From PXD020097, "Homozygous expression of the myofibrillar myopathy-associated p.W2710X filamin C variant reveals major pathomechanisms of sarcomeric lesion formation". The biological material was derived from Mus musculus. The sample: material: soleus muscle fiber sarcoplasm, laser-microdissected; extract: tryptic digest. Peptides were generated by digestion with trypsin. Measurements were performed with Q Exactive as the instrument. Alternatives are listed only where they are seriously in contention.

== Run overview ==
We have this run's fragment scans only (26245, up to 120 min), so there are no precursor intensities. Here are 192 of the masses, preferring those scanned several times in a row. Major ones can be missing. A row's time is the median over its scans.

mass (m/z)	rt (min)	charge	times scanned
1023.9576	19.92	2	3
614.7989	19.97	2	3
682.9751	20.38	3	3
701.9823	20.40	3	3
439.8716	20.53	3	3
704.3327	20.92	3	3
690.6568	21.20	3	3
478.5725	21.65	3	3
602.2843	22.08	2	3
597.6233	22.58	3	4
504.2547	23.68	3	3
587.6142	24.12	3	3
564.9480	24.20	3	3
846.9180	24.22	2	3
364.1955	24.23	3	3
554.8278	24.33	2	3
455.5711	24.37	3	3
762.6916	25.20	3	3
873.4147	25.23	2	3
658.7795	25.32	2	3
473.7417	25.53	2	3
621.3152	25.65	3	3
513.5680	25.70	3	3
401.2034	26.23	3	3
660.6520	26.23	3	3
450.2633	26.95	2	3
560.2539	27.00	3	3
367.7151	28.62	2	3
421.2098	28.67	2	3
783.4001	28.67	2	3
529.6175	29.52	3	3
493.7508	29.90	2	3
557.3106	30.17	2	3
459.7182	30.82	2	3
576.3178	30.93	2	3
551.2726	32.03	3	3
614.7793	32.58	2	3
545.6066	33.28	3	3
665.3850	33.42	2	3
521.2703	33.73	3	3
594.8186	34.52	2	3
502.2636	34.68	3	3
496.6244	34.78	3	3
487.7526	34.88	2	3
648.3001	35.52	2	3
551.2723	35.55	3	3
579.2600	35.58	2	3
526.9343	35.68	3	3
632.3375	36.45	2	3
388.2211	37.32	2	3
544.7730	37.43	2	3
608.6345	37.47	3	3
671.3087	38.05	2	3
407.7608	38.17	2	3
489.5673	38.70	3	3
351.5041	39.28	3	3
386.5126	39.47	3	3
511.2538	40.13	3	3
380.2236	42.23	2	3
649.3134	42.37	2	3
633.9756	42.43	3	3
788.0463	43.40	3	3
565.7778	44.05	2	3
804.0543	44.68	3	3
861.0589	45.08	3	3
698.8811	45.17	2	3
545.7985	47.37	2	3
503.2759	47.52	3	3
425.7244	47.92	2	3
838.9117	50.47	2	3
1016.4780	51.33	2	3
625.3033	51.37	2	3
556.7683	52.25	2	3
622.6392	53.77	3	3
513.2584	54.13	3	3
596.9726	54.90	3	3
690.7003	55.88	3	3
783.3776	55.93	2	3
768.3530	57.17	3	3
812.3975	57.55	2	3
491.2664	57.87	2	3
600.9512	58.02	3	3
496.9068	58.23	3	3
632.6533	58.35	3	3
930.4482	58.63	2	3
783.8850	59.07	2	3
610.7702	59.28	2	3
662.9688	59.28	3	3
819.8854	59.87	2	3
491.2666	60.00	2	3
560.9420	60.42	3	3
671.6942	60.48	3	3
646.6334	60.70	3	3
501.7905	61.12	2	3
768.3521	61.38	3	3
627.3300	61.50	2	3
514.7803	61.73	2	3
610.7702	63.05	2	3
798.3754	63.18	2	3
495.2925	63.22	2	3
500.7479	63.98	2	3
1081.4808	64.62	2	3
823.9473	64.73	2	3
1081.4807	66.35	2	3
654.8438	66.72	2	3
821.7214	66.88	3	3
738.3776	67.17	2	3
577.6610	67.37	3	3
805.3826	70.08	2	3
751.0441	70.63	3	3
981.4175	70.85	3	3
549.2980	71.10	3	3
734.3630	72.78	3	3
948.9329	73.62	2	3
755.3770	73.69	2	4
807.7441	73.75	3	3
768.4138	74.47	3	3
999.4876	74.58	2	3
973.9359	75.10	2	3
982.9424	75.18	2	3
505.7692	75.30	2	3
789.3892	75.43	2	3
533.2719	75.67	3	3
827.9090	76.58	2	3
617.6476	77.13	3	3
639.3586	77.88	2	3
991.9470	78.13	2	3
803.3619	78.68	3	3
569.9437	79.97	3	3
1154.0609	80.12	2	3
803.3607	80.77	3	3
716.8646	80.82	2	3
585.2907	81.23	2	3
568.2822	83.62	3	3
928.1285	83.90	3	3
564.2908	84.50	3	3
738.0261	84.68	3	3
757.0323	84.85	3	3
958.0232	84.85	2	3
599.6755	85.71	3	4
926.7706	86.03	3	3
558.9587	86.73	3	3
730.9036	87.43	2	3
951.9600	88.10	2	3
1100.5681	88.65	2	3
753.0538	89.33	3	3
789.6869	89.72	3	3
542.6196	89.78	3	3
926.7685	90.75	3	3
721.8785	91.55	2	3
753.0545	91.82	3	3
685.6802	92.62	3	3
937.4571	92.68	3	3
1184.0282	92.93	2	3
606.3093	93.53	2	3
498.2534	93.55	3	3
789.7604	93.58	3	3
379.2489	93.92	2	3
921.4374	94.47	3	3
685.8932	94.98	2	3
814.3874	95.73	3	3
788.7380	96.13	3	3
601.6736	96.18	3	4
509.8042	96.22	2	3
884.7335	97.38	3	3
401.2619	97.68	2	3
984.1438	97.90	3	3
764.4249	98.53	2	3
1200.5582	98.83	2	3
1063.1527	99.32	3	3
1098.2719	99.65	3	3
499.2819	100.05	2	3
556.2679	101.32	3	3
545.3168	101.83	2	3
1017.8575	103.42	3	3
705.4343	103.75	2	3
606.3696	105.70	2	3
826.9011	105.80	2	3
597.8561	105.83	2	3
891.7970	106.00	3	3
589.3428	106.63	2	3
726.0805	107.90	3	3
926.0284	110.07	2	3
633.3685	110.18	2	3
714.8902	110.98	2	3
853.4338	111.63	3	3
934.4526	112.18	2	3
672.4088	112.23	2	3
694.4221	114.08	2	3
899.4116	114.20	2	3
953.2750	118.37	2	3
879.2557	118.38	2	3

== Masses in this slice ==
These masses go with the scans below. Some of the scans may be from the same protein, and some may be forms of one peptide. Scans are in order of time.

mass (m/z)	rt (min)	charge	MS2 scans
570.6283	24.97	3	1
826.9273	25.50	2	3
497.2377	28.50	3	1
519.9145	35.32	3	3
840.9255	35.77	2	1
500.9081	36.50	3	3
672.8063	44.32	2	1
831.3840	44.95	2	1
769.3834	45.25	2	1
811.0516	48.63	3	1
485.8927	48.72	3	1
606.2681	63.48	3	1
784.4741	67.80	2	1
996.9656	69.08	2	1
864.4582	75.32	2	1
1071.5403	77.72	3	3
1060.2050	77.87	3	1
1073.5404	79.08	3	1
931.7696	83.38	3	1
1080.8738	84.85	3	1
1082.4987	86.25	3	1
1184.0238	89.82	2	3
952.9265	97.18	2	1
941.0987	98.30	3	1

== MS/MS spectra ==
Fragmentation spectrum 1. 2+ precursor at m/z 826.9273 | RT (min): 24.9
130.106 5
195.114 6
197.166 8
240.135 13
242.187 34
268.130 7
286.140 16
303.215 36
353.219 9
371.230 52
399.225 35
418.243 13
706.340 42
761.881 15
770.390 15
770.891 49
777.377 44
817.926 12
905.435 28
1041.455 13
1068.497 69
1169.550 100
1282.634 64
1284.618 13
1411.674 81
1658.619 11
Proposed peptide: IKELTYQTEEDRK
Estimated confidence: 0.99
Runners-up: none
Source protein: Myosin-7 (Myh7, Q91Z83)
Matched peaks: 242.19 [b_2], 303.22 [y_2], 353.22 [b_3-H2O], 371.23 [b_3], 418.24 [y_3], 706.34 [y_11++], 761.88 [y_12-NH3++], 770.39 [y_12++], 777.38 [y_6], 817.93 [prec-H2O++], 905.44 [y_7], 1068.50 [y_8], 1169.55 [y_9], 1282.63 [y_10], 1411.67 [y_11]

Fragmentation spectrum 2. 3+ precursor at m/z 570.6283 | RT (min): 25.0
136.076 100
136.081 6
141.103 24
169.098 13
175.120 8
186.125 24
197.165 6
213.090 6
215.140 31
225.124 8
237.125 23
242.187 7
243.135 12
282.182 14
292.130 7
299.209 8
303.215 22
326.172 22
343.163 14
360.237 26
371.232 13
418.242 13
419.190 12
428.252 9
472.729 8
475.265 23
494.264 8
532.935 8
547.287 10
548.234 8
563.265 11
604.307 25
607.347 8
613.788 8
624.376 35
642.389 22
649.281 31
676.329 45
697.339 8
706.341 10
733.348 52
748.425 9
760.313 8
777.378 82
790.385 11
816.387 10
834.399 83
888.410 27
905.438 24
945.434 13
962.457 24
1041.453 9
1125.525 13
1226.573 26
Proposed peptide: IKELTYQTEEDRK[+57.0215]
Estimated confidence: 0.30
Runners-up: IKELTYQTEE[+57.0215]DRK (0.15); IKELTYQTEED[+57.0215]RK (0.10); IKELTYQTE[+57.0215]EDRK (0.10)
The site of the modification is ambiguous.
Source protein: Myosin-7 (Myh7, Q91Z83), if the peptide is right
Matched peaks (first sequence): 136.08 [imm(Y)], 186.13 [y_1-H2O], 215.14 [int(LT)], 225.12 [int(EL-H2O)], 242.19 [b_2], 243.14 [int(EL)], 292.13 [int(YQ)], 360.24 [y_2], 371.23 [b_3], 472.73 [y_7-H2O++], 475.27 [y_3], 532.94 [y_12+++], 563.27 [y_8++], 604.31 [y_4], 613.79 [y_9++], 733.35 [y_5], 748.43 [b_6], 790.39 [y_12-NH3++], 816.39 [y_6-H2O], 834.40 [y_6], 945.43 [y_7-NH3], 962.46 [y_7], 1125.53 [y_8], 1226.57 [y_9]

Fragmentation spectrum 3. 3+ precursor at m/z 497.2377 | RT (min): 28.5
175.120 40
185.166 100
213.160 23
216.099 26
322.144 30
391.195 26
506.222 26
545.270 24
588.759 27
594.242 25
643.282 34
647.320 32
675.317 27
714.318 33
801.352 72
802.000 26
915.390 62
Proposed peptide: VITNFNSAHDTDR
Estimated confidence: 0.99
Runners-up: none
Source protein: Protein-glutamine gamma-glutamyltransferase E (Tgm3, Q08189)
Matched peaks: 175.12 [y_1], 185.17 [a_2], 213.16 [b_2], 216.10 [int(TN)], 322.14 [y_5++], 391.20 [y_3], 506.22 [y_4], 588.76 [y_10++], 643.28 [y_5], 714.32 [y_6], 801.35 [y_7], 915.39 [y_8]

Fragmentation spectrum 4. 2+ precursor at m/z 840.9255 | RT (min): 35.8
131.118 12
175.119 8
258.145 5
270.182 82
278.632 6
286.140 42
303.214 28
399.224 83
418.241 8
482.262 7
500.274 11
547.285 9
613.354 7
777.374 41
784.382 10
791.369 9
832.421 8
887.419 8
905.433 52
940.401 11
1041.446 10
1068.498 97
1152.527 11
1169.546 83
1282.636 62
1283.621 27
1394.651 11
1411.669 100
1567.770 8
Compared with scan 1, this peptide measures about 28.00 Da heavier. Shared peaks include scan 1's y_2, y_3, y_6, y_7, y_8, y_9, y_10 and y_11. Moved by the same mass, divided by the ion's charge: that scan's b_2 to 270.18, b_3 to 399.22, y_12++ to 784.38.
Proposed peptide: IK[+27.9949]ELTYQTEEDRK
Estimated confidence: 0.85
Runners-up: none
Source protein: Myosin-7 (Myh7, Q91Z83)
Matched peaks: 258.15 [int(K[+27.9949]E-CO)], 270.18 [b_2], 286.14 [int(K[+27.9949]E)], 303.21 [y_2], 399.22 [b_3], 418.24 [y_3], 500.27 [int(K[+27.9949]ELT)], 547.29 [y_4], 613.35 [b_5], 777.37 [y_6], 784.38 [y_12++], 832.42 [prec-NH3++], 887.42 [y_7-H2O], 905.43 [y_7], 1068.50 [y_8], 1152.53 [y_9-NH3], 1169.55 [y_9], 1282.64 [y_10], 1394.65 [y_11-NH3], 1411.67 [y_11], 1567.77 [y_12]

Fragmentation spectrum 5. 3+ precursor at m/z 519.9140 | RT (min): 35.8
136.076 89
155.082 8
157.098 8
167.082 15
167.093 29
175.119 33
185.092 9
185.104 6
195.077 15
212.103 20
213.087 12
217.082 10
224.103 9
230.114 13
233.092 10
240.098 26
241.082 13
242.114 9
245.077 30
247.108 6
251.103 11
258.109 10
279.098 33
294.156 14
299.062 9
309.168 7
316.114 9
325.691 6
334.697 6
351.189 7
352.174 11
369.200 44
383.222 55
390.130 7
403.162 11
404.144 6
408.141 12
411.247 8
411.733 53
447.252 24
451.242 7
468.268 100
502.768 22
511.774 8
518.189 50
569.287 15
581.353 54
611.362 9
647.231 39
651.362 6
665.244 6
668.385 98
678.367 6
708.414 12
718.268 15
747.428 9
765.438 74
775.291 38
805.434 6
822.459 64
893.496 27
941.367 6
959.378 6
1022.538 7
Proposed peptide: QEYDEAGPSIVH[+57.0215]R
Estimated confidence: 0.90
Runners-up: none
Source protein: Actin, alpha skeletal muscle (Acta1, P68134) (or a close relative)
Matched peaks: 136.08 [imm(Y)], 155.08 [int(GP)], 157.10 [int(PS-CO)], 167.08 [int(PS-H2O)], 175.12 [y_1], 185.09 [int(PS)], 185.10 [y_2++], 217.08 [int(DE-CO)], 224.10 [int(GPS-H2O)], 230.11 [a_2], 240.10 [b_2-H2O], 241.08 [b_2-NH3], 242.11 [int(GPS)], 245.08 [int(DE)], 251.10 [int(YD-CO)], 258.11 [b_2], 279.10 [int(YD)], 294.16 [int(VH[+57.0215])], 316.11 [int(DEA)], 325.69 [y_5-H2O++], 334.70 [y_5++], 351.19 [y_2-H2O], 352.17 [y_2-NH3], 369.20 [y_2], 383.22 [y_6++], 390.13 [int(EYD-H2O)], 403.16 [b_3-H2O], 404.14 [b_3-NH3], 408.14 [int(EYD)], 411.73 [y_7++], 447.25 [y_8++], 451.24 [y_3-NH3], 468.27 [y_3], 502.77 [y_9-H2O++], 511.77 [y_9++], 518.19 [b_4-H2O], 569.29 [y_10++], 581.35 [y_4], 647.23 [b_5-H2O], 651.36 [y_5-NH3], 665.24 [b_5], 668.39 [y_5], 718.27 [b_6-H2O], 747.43 [y_6-H2O], 765.44 [y_6], 775.29 [b_7-H2O], 805.43 [y_7-NH3], 822.46 [y_7], 893.50 [y_8], 959.38 [b_9-H2O], 1022.54 [y_9]

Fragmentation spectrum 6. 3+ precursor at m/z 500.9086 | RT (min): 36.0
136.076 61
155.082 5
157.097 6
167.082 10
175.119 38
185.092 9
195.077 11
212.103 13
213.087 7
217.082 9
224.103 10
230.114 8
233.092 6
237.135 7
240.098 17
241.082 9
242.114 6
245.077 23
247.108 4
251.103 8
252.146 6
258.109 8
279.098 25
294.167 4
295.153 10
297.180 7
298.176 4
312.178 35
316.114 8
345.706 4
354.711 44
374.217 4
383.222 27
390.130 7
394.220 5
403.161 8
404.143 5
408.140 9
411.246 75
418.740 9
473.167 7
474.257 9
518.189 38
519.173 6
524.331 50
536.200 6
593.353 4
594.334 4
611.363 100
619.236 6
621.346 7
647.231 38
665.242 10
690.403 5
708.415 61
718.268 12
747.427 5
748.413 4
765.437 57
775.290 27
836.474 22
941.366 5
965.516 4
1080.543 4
Relative to scan 5, this peptide measures about 57.02 Da lighter. The peaks in common include that scan's b_2, b_5 and y_1. Shifted by that mass: that scan's y_2 to 312.18, y_3 to 411.25, y_4 to 524.33, y_5 to 611.36, y_6 to 708.42.
Proposed peptide: QEYDEAGPSIVHR
Estimated confidence: 0.99
Runners-up: none
Source protein: Actin, alpha skeletal muscle (Acta1, P68134) (or a close relative)
Matched peaks: 136.08 [imm(Y)], 155.08 [int(GP)], 157.10 [int(PS-CO)], 167.08 [int(PS-H2O)], 175.12 [y_1], 185.09 [int(PS)], 217.08 [int(DE-CO)], 224.10 [int(GPS-H2O)], 230.11 [a_2], 237.14 [int(VH)], 240.10 [b_2-H2O], 241.08 [b_2-NH3], 242.11 [int(GPS)], 245.08 [int(DE)], 251.10 [int(YD-CO)], 258.11 [b_2], 279.10 [int(YD)], 294.17 [y_2-H2O], 295.15 [y_2-NH3], 297.18 [y_5-H2O++], 298.18 [int(PSI)], 312.18 [y_2], 316.11 [int(DEA)], 345.71 [y_6-H2O++], 354.71 [y_6++], 374.22 [y_7-H2O++], 383.22 [y_7++], 390.13 [int(EYD-H2O)], 394.22 [y_3-NH3], 403.16 [b_3-H2O], 404.14 [b_3-NH3], 408.14 [int(EYD)], 411.25 [y_3], 418.74 [y_8++], 474.26 [y_9-H2O++], 518.19 [b_4-H2O], 519.17 [b_4-NH3], 524.33 [y_4], 536.20 [b_4], 593.35 [y_5-H2O], 594.33 [y_5-NH3], 611.36 [y_5], 647.23 [b_5-H2O], 665.24 [b_5], 690.40 [y_6-H2O], 708.42 [y_6], 718.27 [b_6-H2O], 747.43 [y_7-H2O], 748.41 [y_7-NH3], 765.44 [y_7], 775.29 [b_7-H2O], 836.47 [y_8], 965.52 [y_9], 1080.54 [y_10]

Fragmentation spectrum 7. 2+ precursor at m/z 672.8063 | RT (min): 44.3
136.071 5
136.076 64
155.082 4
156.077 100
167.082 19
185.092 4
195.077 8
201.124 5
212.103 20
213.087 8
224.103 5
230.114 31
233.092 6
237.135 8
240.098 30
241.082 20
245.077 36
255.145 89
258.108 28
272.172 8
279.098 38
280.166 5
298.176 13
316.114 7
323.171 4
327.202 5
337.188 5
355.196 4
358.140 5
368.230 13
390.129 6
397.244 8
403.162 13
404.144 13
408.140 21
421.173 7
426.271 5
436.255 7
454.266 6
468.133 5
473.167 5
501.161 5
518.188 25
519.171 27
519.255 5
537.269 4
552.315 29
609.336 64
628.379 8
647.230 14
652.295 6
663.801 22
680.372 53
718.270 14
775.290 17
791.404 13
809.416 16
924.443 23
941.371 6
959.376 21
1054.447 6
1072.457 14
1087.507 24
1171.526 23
Against scan 6, the neutral mass is about 156.11 Da lighter. The peaks in common include scan 6's b_2. Moved by the same mass: that scan's y_2 to 156.08 (y_1 here), y_3 to 255.15 (y_2 here), y_4 to 368.23 (y_3 here), y_6 to 552.32 (y_5 here), y_7 to 609.34 (y_6 here).
Proposed peptide: QEYDEAGPSIVH
Estimated confidence: 0.99
Runners-up: none
Source protein: Actin, alpha skeletal muscle (Acta1, P68134) (or a close relative)
Matched peaks: 136.08 [imm(Y)], 155.08 [int(GP)], 156.08 [y_1], 167.08 [int(PS-H2O)], 185.09 [int(PS)], 201.12 [int(SI)], 230.11 [a_2], 237.14 [y_2-H2O], 240.10 [b_2-H2O], 241.08 [b_2-NH3], 245.08 [int(DE)], 255.15 [y_2], 258.11 [b_2], 279.10 [int(YD)], 280.17 [int(PSI-H2O)], 298.18 [int(PSI)], 316.11 [int(DEA)], 355.20 [int(GPSI)], 368.23 [y_3], 390.13 [int(EYD-H2O)], 397.24 [int(PSIV)], 403.16 [b_3-H2O], 404.14 [b_3-NH3], 408.14 [int(EYD)], 421.17 [b_3], 518.19 [b_4-H2O], 519.17 [b_4-NH3], 552.32 [y_5], 609.34 [y_6], 647.23 [b_5-H2O], 663.80 [prec-H2O++], 680.37 [y_7], 718.27 [b_6-H2O], 775.29 [b_7-H2O], 791.40 [y_8-H2O], 809.42 [y_8], 924.44 [y_9], 959.38 [b_9-H2O], 1072.46 [b_10-H2O], 1087.51 [y_10], 1171.53 [b_11-H2O]

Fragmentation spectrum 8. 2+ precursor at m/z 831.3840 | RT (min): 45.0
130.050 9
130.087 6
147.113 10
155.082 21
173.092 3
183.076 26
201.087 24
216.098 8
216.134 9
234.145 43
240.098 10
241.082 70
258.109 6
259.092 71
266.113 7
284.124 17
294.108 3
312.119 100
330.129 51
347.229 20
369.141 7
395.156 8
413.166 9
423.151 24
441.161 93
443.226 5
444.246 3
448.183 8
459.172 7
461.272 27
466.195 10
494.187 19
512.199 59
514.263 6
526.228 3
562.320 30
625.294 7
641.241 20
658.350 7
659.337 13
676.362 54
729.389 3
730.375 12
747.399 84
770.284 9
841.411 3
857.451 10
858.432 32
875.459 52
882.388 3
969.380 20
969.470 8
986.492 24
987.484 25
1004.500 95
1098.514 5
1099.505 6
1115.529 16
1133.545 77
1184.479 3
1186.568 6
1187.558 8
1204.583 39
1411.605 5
Proposed peptide: QAEEAEEQANTNLSK
Estimated confidence: 0.95
Runners-up: QEAEAEEQANTNLSK (0.05)
The peaks leave doubt about the order of one residue pair.
Source protein: Myosin-7 (Myh7, Q91Z83) (or a close relative)
Matched peaks (first sequence): 130.09 [y_1-NH3], 147.11 [y_1], 173.09 [int(AE-CO)], 183.08 [b_2-NH3], 201.09 [int(AE)], 216.10 [int(NT)], 216.13 [y_2-H2O], 234.15 [y_2], 240.10 [int(EQ-H2O)], 241.08 [int(EE-H2O)], 258.11 [int(EQ)], 259.09 [int(EE)], 312.12 [b_3-NH3], 330.13 [int(AEE)], 347.23 [y_3], 441.16 [b_4-NH3], 443.23 [int(NTNL)], 444.25 [y_4-NH3], 459.17 [int(EEAE)], 461.27 [y_4], 512.20 [b_5-NH3], 562.32 [y_5], 641.24 [b_6-NH3], 658.35 [y_6-H2O], 659.34 [y_6-NH3], 676.36 [y_6], 729.39 [y_7-H2O], 730.38 [y_7-NH3], 747.40 [y_7], 770.28 [b_7-NH3], 857.45 [y_8-H2O], 858.43 [y_8-NH3], 875.46 [y_8], 969.38 [b_9-NH3], 986.49 [y_9-H2O], 987.48 [y_9-NH3], 1004.50 [y_9], 1115.53 [y_10-H2O], 1133.55 [y_10], 1184.48 [b_11-NH3], 1186.57 [y_11-H2O], 1187.56 [y_11-NH3], 1204.58 [y_11], 1411.61 [b_13-NH3]

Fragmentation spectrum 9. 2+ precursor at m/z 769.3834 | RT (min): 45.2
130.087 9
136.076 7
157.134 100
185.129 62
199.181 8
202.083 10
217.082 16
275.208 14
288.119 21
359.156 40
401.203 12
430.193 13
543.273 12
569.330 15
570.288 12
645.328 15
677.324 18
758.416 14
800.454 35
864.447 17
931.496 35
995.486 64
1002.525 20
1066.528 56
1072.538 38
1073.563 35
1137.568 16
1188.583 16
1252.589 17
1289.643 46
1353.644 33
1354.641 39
Proposed peptide: AITDAAMM[+15.9949]AEELKK
Estimated confidence: 0.98
Runners-up: none
Source protein: Myosin-7 (Myh7, Q91Z83) (or a close relative)
Matched peaks: 130.09 [y_1-NH3], 157.13 [a_2], 185.13 [b_2], 217.08 [int(TD)], 275.21 [y_2], 288.12 [int(TDA)], 359.16 [int(TDAA)], 401.20 [b_4], 543.27 [b_6], 645.33 [y_12-CH4SO++], 677.32 [y_12++], 800.45 [y_7-CH4SO], 864.45 [y_7], 931.50 [y_8-CH4SO], 995.49 [y_8], 1002.53 [y_9-CH4SO], 1066.53 [y_9], 1073.56 [y_10-CH4SO], 1137.57 [y_10], 1252.59 [y_11], 1289.64 [y_12-CH4SO], 1353.64 [y_12], 1354.64 [y_12 isotope]

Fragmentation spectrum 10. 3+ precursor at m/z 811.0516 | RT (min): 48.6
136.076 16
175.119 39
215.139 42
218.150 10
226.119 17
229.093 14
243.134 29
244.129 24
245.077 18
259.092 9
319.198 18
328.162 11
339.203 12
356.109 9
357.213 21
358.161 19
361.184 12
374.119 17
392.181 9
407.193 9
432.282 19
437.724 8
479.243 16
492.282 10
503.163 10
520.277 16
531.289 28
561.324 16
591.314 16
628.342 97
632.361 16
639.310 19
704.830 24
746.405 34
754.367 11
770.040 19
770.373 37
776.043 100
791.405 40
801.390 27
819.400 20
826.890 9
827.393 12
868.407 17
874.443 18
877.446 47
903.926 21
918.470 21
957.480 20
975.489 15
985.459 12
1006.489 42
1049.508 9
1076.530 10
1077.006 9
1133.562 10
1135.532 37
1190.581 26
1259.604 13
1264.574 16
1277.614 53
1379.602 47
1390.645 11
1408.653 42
Proposed peptide: none found

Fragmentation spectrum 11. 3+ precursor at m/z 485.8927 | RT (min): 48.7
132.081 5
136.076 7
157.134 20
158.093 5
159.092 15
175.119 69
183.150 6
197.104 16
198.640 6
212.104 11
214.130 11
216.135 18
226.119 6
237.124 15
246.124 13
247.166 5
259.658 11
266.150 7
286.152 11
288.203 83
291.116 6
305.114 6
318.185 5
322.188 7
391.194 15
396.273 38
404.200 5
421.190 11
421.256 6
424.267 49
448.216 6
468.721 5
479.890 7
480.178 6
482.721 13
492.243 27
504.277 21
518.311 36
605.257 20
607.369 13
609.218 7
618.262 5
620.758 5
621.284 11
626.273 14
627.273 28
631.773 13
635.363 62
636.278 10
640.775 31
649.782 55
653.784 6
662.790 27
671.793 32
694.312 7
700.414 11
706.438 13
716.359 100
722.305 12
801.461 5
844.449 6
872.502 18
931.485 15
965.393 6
Proposed peptide: LAEQELIETSER and a calcium ion in place of two protons (+37.947 Da), position not fixed by the fragments
Estimated confidence: 0.90
Runners-up: none
Source protein: Myosin-7 (Myh7, Q91Z83) (or a close relative)
Matched peaks: 157.13 [a_2], 158.09 [y_1-NH3], 175.12 [y_1], 286.15 [y_2-H2O], 391.19 [y_3], 479.89 [prec-H2O+++], 480.18 [b_4], 492.24 [y_4], 609.22 [b_5], 621.28 [y_5], 627.27 [y_10-H2O++], 636.28 [y_10++], 662.79 [y_11-H2O++], 671.79 [y_11++], 694.31 [a_6], 716.36 [y_6-H2O], 722.31 [b_6]

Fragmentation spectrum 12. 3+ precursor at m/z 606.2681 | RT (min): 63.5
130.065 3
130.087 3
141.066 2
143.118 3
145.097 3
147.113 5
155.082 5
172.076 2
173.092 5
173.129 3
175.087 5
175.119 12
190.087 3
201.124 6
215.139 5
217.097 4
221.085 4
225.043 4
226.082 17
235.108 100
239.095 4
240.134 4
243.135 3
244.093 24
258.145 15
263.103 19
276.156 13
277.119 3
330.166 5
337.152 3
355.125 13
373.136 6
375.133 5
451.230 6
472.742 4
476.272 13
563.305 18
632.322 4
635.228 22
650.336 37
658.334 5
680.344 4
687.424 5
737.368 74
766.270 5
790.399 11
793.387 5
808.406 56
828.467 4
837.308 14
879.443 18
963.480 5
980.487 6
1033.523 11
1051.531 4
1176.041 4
Proposed peptide: DFENEMATAASSSSLEK
Estimated confidence: 0.99
Runners-up: none
Source protein: Actin, alpha skeletal muscle (Acta1, P68134) (or a close relative)
Matched peaks: 130.09 [y_1-NH3], 145.10 [int(AT-CO)], 147.11 [y_1], 155.08 [int(AT-H2O)], 173.09 [int(AT)], 173.13 [int(SL-CO)], 201.12 [int(SL)], 215.14 [int(LE-CO)], 226.08 [int(EN-H2O)], 235.11 [a_2], 243.14 [int(LE)], 244.09 [int(EN)], 258.15 [y_2-H2O], 263.10 [b_2], 276.16 [y_2], 277.12 [int(FE)], 330.17 [int(SLE)], 355.13 [int(ENE-H2O)], 373.14 [int(ENE)], 375.13 [int(NEM)], 476.27 [y_4], 563.31 [y_5], 632.32 [y_6-H2O], 635.23 [b_5], 650.34 [y_6], 737.37 [y_7], 766.27 [b_6], 790.40 [y_8-H2O], 808.41 [y_8], 837.31 [b_7], 879.44 [y_9], 980.49 [y_10], 1033.52 [y_11-H2O], 1051.53 [y_11]

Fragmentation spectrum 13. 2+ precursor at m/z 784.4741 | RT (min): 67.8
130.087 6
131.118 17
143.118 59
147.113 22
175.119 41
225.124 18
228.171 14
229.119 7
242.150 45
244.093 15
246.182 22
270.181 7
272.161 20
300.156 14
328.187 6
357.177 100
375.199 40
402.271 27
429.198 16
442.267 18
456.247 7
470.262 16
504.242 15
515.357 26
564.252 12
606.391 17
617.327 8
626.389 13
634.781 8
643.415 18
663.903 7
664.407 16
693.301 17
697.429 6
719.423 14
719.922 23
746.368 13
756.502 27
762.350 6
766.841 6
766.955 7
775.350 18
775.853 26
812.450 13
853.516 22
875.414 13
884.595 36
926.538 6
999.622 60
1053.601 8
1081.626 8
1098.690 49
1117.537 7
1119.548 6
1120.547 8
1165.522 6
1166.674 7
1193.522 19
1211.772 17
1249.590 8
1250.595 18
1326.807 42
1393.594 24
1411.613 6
Proposed peptide: LQDLVDKLQLK[+27.9949]VK
Estimated confidence: 0.90
Runners-up: none
Source protein: Myosin-7 (Myh7, Q91Z83) (or a close relative)
Matched peaks: 130.09 [y_1-NH3], 147.11 [y_1], 225.12 [b_2-NH3], 228.17 [y_2-H2O], 229.12 [int(DL)], 242.15 [b_2], 244.09 [int(QD)], 246.18 [y_2], 270.18 [int(LK[+27.9949])], 328.19 [int(DLV)], 357.18 [b_3], 402.27 [y_3], 442.27 [a_4], 456.25 [int(QDLV)], 470.26 [b_4], 515.36 [y_4], 606.39 [y_10++], 626.39 [y_5-NH3], 643.42 [y_5], 663.90 [y_11++], 719.42 [y_12-NH3++], 719.92 [y_12-NH3++ isotope], 756.50 [y_6], 812.45 [b_7], 884.60 [y_7], 999.62 [y_8], 1053.60 [b_9], 1098.69 [y_9], 1166.67 [b_10], 1211.77 [y_10], 1326.81 [y_11]

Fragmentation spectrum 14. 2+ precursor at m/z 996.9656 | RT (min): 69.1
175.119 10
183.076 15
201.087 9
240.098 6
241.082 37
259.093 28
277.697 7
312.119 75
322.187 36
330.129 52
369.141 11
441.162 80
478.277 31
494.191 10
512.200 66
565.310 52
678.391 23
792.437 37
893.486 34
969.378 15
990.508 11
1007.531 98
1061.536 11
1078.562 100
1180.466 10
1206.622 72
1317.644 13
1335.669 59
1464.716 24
Relative to scan 8, this peptide measures about 331.16 Da heavier. Shifted by that mass: that scan's y_1 to 478.28 (y_3 here), y_2 to 565.31 (y_4 here), y_3 to 678.39 (y_5 here), y_4 to 792.44 (y_6 here), y_5 to 893.49 (y_7 here).
Proposed peptide: QAEEAEEQANTNLSK[+27.9949]FR
Estimated confidence: 0.90
Runners-up: none
Source protein: Myosin-7 (Myh7, Q91Z83) (or a close relative)
Matched peaks: 175.12 [y_1], 183.08 [b_2-NH3], 201.09 [int(AE)], 241.08 [int(EE-H2O)], 259.09 [int(EE)], 312.12 [b_3-NH3], 322.19 [y_2], 330.13 [int(AEE)], 441.16 [b_4-NH3], 478.28 [y_3], 512.20 [b_5-NH3], 565.31 [y_4], 678.39 [y_5], 792.44 [y_6], 893.49 [y_7], 969.38 [b_9-NH3], 990.51 [y_8-NH3], 1007.53 [y_8], 1061.54 [y_9-NH3], 1078.56 [y_9], 1206.62 [y_10], 1317.64 [y_11-H2O], 1335.67 [y_11], 1464.72 [y_12]

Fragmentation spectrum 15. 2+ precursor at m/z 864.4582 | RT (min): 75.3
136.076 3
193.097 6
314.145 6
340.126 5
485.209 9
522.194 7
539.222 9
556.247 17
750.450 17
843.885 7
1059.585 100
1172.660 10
Proposed peptide: [+57.0215]-AANNGALPPDLSYIVR
Estimated confidence: 0.40
Runners-up: none
Source protein: Cytochrome c1, heme protein, mitochondrial (Cyc1, Q9D0M3), if the peptide is right
Matched peaks: 136.08 [imm(Y)], 314.15 [b_3], 485.21 [b_5], 539.22 [b_6-NH3], 556.25 [b_6], 750.45 [y_6], 1059.59 [y_9], 1172.66 [y_10]

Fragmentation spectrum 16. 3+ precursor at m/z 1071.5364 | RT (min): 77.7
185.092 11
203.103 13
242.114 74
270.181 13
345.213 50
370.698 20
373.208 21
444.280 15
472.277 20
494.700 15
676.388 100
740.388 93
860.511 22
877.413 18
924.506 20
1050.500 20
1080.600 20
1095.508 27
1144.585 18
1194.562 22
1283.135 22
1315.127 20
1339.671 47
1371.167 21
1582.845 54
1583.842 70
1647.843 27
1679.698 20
Proposed peptide: TTGIVLDSGDGVTHNVPIYEGYALPHAIM[+15.9949]R
Estimated confidence: 0.25
Runners-up: TTGIVLDSGDGVTHNVPIYEGYALP[+15.9949]HAIMR (0.10)
The site of the modification is ambiguous.
Source protein: Actin, alpha skeletal muscle (Acta1, P68134) (or a close relative), if the peptide is right
Matched peaks (first sequence): 185.09 [b_2-H2O], 203.10 [b_2], 242.11 [b_3-H2O], 270.18 [int(GIV)], 345.21 [a_4], 370.70 [y_6++], 373.21 [b_4], 444.28 [a_5], 472.28 [b_5], 676.39 [y_6-CH4SO], 740.39 [y_6], 860.51 [y_8-CH4SO], 924.51 [y_8], 1080.60 [y_10-CH4SO], 1144.59 [y_10], 1371.17 [y_25++], 1582.85 [y_14-CH4SO], 1583.84 [y_14-CH4SO isotope]

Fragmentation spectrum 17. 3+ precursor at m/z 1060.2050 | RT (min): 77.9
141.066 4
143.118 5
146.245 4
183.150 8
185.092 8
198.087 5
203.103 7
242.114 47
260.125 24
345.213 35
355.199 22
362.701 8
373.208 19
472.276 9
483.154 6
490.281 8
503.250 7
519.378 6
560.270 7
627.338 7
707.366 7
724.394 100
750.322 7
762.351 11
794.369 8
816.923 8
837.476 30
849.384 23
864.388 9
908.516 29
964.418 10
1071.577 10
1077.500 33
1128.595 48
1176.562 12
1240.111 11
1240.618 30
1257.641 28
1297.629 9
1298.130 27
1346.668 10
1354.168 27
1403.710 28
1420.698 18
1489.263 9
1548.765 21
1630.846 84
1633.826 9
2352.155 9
Proposed peptide: TTGIVLDSGD[-18.0106]GVTHNVPIYEGYALPHAIMR
Estimated confidence: 0.70
Runners-up: TTGIVLDS[-18.0106]GDGVTHNVPIYEGYALPHAIMR (0.10); TTGIVLDSGDGVT[-18.0106]HNVPIYEGYALPHAIMR (0.05)
The site of the modification is ambiguous.
Source protein: Actin, alpha skeletal muscle (Acta1, P68134) (or a close relative)
Matched peaks (first sequence): 185.09 [b_2-H2O], 203.10 [b_2], 242.11 [b_3-H2O], 260.13 [b_3], 345.21 [a_4], 355.20 [b_4-H2O], 362.70 [y_6++], 373.21 [b_4], 472.28 [b_5], 490.28 [y_4], 503.25 [int(PIYE)], 560.27 [int(PIYEG)], 627.34 [y_5], 707.37 [y_6-NH3], 724.39 [y_6], 837.48 [y_7], 908.52 [y_8], 1071.58 [y_9], 1128.60 [y_10], 1240.11 [y_23++], 1240.62 [y_11-NH3], 1257.64 [y_11], 1297.63 [y_24++], 1298.13 [y_24++ isotope], 1354.17 [y_25++], 1403.71 [y_26++], 1420.70 [y_12], 1548.77 [b_16], 1630.85 [y_14]

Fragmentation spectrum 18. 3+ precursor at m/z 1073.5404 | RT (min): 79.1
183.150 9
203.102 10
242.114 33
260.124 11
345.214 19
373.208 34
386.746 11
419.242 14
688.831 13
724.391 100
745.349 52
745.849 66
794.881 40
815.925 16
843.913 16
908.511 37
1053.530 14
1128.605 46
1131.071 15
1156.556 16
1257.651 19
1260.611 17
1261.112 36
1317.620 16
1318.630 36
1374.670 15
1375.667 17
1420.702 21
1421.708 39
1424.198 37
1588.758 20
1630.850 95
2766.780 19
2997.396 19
Proposed peptide: TTGIVLDSGDGVTHNVPIYEGYALPHAIMR + a sodium ion in place of a proton (+21.982 Da) (site open)
Estimated confidence: 0.40
Runners-up: none
Source protein: Actin, alpha skeletal muscle (Acta1, P68134) (or a close relative), if the peptide is right
Matched peaks: 203.10 [b_2], 242.11 [b_3-H2O], 260.12 [b_3], 345.21 [a_4], 373.21 [b_4], 419.24 [y_3], 724.39 [y_6], 745.35 [b_15++], 745.85 [b_15++ isotope], 794.88 [b_16++], 815.93 [y_14++], 908.51 [y_8], 1128.61 [y_10], 1257.65 [y_11], 1317.62 [y_24++], 1420.70 [y_12], 1588.76 [b_16], 1630.85 [y_14]

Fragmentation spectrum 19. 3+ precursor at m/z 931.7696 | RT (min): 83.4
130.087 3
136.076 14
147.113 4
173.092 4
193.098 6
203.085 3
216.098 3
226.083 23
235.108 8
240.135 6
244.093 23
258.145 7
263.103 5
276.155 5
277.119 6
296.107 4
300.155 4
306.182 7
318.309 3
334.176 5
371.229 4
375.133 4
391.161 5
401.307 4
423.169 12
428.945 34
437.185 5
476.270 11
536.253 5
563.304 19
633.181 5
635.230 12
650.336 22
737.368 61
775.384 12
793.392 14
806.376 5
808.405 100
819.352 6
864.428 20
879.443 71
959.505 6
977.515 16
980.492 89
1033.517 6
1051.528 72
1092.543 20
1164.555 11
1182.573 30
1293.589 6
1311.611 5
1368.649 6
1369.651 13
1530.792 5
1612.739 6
Compared with scan 12, the neutral mass is about 976.50 Da heavier. Recurring here: that scan's y_4, y_5, y_6, y_7, y_8, y_9, y_10 and y_11.
Proposed peptide: EKLC[+57.0215]YVALDFENEMATAASSSSLEK
Estimated confidence: 0.99
Runners-up: none
Source protein: Actin, alpha skeletal muscle (Acta1, P68134) (or a close relative)
Matched peaks: 130.09 [y_1-NH3], 136.08 [imm(Y)], 147.11 [y_1], 173.09 [int(AT)], 203.09 [int(MA)], 216.10 [int(EN-CO)], 226.08 [int(EN-H2O)], 235.11 [int(DF-CO)], 240.14 [b_2-H2O], 244.09 [int(EN)], 258.15 [b_2], 263.10 [int(DF)], 276.16 [y_2], 277.12 [int(FE)], 300.16 [int(ALD)], 334.18 [int(YVA)], 371.23 [b_3], 375.13 [int(NEM)], 391.16 [int(FEN)], 423.17 [int(C[+57.0215]YV)], 437.19 [int(LC[+57.0215]Y)], 476.27 [y_4], 536.25 [int(LC[+57.0215]YV)], 563.30 [y_5], 650.34 [y_6], 737.37 [y_7], 775.38 [b_6-H2O], 793.39 [b_6], 806.38 [b_13++], 808.41 [y_8], 864.43 [b_7], 879.44 [y_9], 959.51 [b_8-H2O], 977.52 [b_8], 980.49 [y_10], 1033.52 [y_11-H2O], 1051.53 [y_11], 1092.54 [b_9], 1164.56 [y_12-H2O], 1182.57 [y_12], 1293.59 [y_13-H2O], 1311.61 [y_13], 1368.65 [b_11]

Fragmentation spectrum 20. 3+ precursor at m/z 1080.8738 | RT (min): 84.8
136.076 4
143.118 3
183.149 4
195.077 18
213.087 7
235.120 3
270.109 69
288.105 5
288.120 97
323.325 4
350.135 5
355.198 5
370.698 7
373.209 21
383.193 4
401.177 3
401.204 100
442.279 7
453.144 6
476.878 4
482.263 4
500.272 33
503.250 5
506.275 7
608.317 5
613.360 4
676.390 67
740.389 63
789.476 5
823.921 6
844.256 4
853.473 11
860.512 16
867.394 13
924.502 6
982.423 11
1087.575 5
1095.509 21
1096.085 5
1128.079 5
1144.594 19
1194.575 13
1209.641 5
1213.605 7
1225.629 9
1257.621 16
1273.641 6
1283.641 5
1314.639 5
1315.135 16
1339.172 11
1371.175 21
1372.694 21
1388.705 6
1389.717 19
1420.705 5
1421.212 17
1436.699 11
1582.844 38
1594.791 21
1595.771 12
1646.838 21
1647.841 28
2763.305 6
Proposed peptide: [+27.9949]-TTGIVLDSGDGVTHNVPIYEGYALPHAIM[+15.9949]R
Estimated confidence: 0.35
Runners-up: none
Source protein: Actin, alpha skeletal muscle (Acta1, P68134) (or a close relative), if the peptide is right
Matched peaks: 136.08 [imm(Y)], 213.09 [b_2-H2O], 235.12 [int(PH)], 270.11 [b_3-H2O], 288.12 [b_3], 350.14 [int(YEG)], 370.70 [y_6++], 373.21 [a_4], 383.19 [b_4-H2O], 401.20 [b_4], 442.28 [y_4-CH4SO], 482.26 [b_5-H2O], 500.27 [b_5], 503.25 [int(PIYE)], 506.28 [y_4], 613.36 [b_6], 676.39 [y_6-CH4SO], 740.39 [y_6], 789.48 [y_7-CH4SO], 823.92 [y_14++], 853.47 [y_7], 860.51 [y_8-CH4SO], 924.50 [y_8], 1087.58 [y_9], 1144.59 [y_10], 1194.58 [b_23++], 1209.64 [y_11-CH4SO], 1213.61 [y_22++], 1273.64 [y_11], 1314.64 [y_24++], 1315.14 [y_24++ isotope], 1339.17 [y_25-CH4SO++], 1371.18 [y_25++], 1372.69 [y_12-CH4SO], 1388.71 [y_26-CH4SO++], 1420.71 [y_26++], 1421.21 [y_26++ isotope], 1436.70 [y_12], 1582.84 [y_14-CH4SO], 1646.84 [y_14], 1647.84 [y_14 isotope]

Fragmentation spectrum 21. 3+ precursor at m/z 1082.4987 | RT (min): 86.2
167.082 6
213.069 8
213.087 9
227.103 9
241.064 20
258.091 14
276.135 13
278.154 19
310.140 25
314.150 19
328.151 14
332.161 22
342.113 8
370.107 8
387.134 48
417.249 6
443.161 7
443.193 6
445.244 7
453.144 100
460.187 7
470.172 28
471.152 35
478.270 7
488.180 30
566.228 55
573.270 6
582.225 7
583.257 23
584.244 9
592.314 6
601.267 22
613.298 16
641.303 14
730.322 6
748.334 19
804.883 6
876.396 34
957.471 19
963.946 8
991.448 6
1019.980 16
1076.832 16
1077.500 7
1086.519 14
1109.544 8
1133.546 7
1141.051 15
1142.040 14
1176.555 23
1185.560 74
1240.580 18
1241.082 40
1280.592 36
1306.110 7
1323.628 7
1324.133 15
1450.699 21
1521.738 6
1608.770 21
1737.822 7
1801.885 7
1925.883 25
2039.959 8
Proposed peptide: C[+57.0215]PETLFQPSFIGMESAGIH[+57.0215]ETTYNSIMK
Estimated confidence: 0.90
Runners-up: none
Source protein: Actin, alpha skeletal muscle (Acta1, P68134) (or a close relative)
Matched peaks: 227.10 [int(PE)], 258.09 [b_2], 276.14 [int(FQ)], 278.15 [y_2], 310.14 [int(PET-H2O)], 314.15 [int(PSF-H2O)], 328.15 [int(PET)], 332.16 [int(PSF)], 387.13 [b_3], 445.24 [int(PSFI)], 460.19 [a_4], 470.17 [b_4-H2O], 478.27 [y_4], 488.18 [b_4], 573.27 [a_5], 583.26 [b_5-H2O], 592.31 [y_5], 601.27 [b_5], 730.32 [b_6-H2O], 748.33 [b_6], 804.88 [y_14++], 876.40 [b_7], 957.47 [y_8], 1019.98 [y_18++], 1076.83 [prec-NH3+++], 1086.52 [y_9], 1176.56 [y_21-H2O++], 1185.56 [y_21++], 1240.58 [y_22-H2O++], 1241.08 [y_22-NH3++], 1280.59 [y_10], 1450.70 [y_12], 1521.74 [y_13], 1608.77 [y_14], 1737.82 [y_15], 1925.88 [y_17]

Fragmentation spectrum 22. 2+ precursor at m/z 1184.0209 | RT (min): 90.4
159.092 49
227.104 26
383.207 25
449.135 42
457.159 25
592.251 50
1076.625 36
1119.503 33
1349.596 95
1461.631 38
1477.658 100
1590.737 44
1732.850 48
Proposed peptide: M[+15.9949]DADLSQLQTEVEEAVQEC[+57.0215]R
Estimated confidence: 0.90
Runners-up: none
Source protein: Myosin-7 (Myh7, Q91Z83)
Matched peaks: 449.14 [b_4], 592.25 [y_4], 1119.50 [b_10], 1349.60 [y_11], 1477.66 [y_12], 1590.74 [y_13]

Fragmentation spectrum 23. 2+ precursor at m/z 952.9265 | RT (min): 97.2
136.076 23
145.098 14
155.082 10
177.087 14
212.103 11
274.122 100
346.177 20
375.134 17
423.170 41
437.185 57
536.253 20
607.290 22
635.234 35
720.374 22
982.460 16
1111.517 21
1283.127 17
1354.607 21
Proposed peptide: LC[+57.0215]YVALDFENEMATAAS
Estimated confidence: 0.99
Runners-up: none
Source protein: Actin, alpha skeletal muscle (Acta1, P68134) (or a close relative)
Matched peaks: 136.08 [imm(Y)], 177.09 [y_2], 274.12 [b_2], 375.13 [int(NEM)], 423.17 [int(C[+57.0215]YV)], 437.19 [b_3], 536.25 [b_4], 607.29 [b_5], 720.37 [b_6], 1111.52 [b_9], 1354.61 [b_11]

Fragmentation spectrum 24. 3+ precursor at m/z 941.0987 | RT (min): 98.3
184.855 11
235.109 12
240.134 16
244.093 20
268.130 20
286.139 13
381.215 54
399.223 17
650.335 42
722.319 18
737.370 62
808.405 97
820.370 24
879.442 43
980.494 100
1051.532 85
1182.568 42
Proposed peptide: EK[+27.9949]LC[+57.0215]YVALDFENEMATAASSSSLEK
Estimated confidence: 0.40
Runners-up: none
Source protein: Actin, alpha skeletal muscle (Acta1, P68134) (or a close relative), if the peptide is right
Matched peaks: 244.09 [int(EN)], 268.13 [b_2-H2O], 286.14 [b_2], 381.22 [b_3-H2O], 399.22 [b_3], 650.34 [y_6], 722.32 [b_5], 737.37 [y_7], 808.41 [y_8], 820.37 [b_13++], 879.44 [y_9], 980.49 [y_10], 1051.53 [y_11], 1182.57 [y_12]

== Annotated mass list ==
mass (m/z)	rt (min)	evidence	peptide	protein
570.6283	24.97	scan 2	IKELTYQTEEDRK[+57.0215] (only a guess)	Myh7, if the peptide is right
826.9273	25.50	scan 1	IKELTYQTEEDRK	Myh7
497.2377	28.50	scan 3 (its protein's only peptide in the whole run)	VITNFNSAHDTDR	Tgm3 (rests on one peptide)
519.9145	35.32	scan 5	QEYDEAGPSIVH[+57.0215]R	Acta1 (or a close relative)
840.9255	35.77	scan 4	IK[+27.9949]ELTYQTEEDRK	Myh7
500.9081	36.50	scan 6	QEYDEAGPSIVHR	Acta1 (or a close relative)
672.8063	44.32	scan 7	QEYDEAGPSIVH	Acta1 (or a close relative)
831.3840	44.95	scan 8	QAEEAEEQANTNLSK	Myh7 (or a close relative)
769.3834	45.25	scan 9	AITDAAMM[+15.9949]AEELKK	Myh7 (or a close relative)
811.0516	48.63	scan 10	unlabelled	-
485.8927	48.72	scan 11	LAEQELIETSER with a calcium ion in place of two protons (+37.947 Da) (unlocalised)	Myh7 (or a close relative)
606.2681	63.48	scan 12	DFENEMATAASSSSLEK	Acta1 (or a close relative)
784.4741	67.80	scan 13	LQDLVDKLQLK[+27.9949]VK	Myh7 (or a close relative)
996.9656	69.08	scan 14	QAEEAEEQANTNLSK[+27.9949]FR	Myh7 (or a close relative)
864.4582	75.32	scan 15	[+57.0215]-AANNGALPPDLSYIVR (only a guess)	Cyc1, if the peptide is right
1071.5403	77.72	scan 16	TTGIVLDSGDGVTHNVPIYEGYALPHAIM[+15.9949]R (only a guess)	Acta1 (or a close relative), if the peptide is right
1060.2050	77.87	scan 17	TTGIVLDSGD[-18.0106]GVTHNVPIYEGYALPHAIMR (site uncertain)	Acta1 (or a close relative)
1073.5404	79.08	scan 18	TTGIVLDSGDGVTHNVPIYEGYALPHAIMR plus a sodium ion in place of a proton (+21.982 Da), site not determined (only a guess)	Acta1 (or a close relative), if the peptide is right
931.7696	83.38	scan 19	EKLC[+57.0215]YVALDFENEMATAASSSSLEK	Acta1 (or a close relative)
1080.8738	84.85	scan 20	[+27.9949]-TTGIVLDSGDGVTHNVPIYEGYALPHAIM[+15.9949]R (only a guess)	Acta1 (or a close relative), if the peptide is right
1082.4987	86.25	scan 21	C[+57.0215]PETLFQPSFIGMESAGIH[+57.0215]ETTYNSIMK	Acta1 (or a close relative)
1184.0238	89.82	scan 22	M[+15.9949]DADLSQLQTEVEEAVQEC[+57.0215]R	Myh7
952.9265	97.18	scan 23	LC[+57.0215]YVALDFENEMATAAS	Acta1 (or a close relative)
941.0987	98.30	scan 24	EK[+27.9949]LC[+57.0215]YVALDFENEMATAASSSSLEK (only a guess)	Acta1 (or a close relative), if the peptide is right

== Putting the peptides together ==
- Scans 1, 4, 8, 9, 11, 13, 14 and 22: 7 peptides of Myosin-7 (Myh7, Q91Z83). These scans cover residues 1701-1712, 1730-1749, 1758-1771, 1847-1859, 1864-1876 and 1881-1897 of its 1935 residues. 5 of the peptides could also come from a close relative. Scan 2 may belong here too.
- Scans 5, 6, 7, 12, 17, 19, 21 and 23: 7 peptides of Actin, alpha skeletal muscle (Acta1, P68134). These scans cover residues 150-179, 216-240, 259-286 and 362-374 of its 377 residues. Each could also come from a close relative. Scans 16, 18, 20 and 24 may belong here too.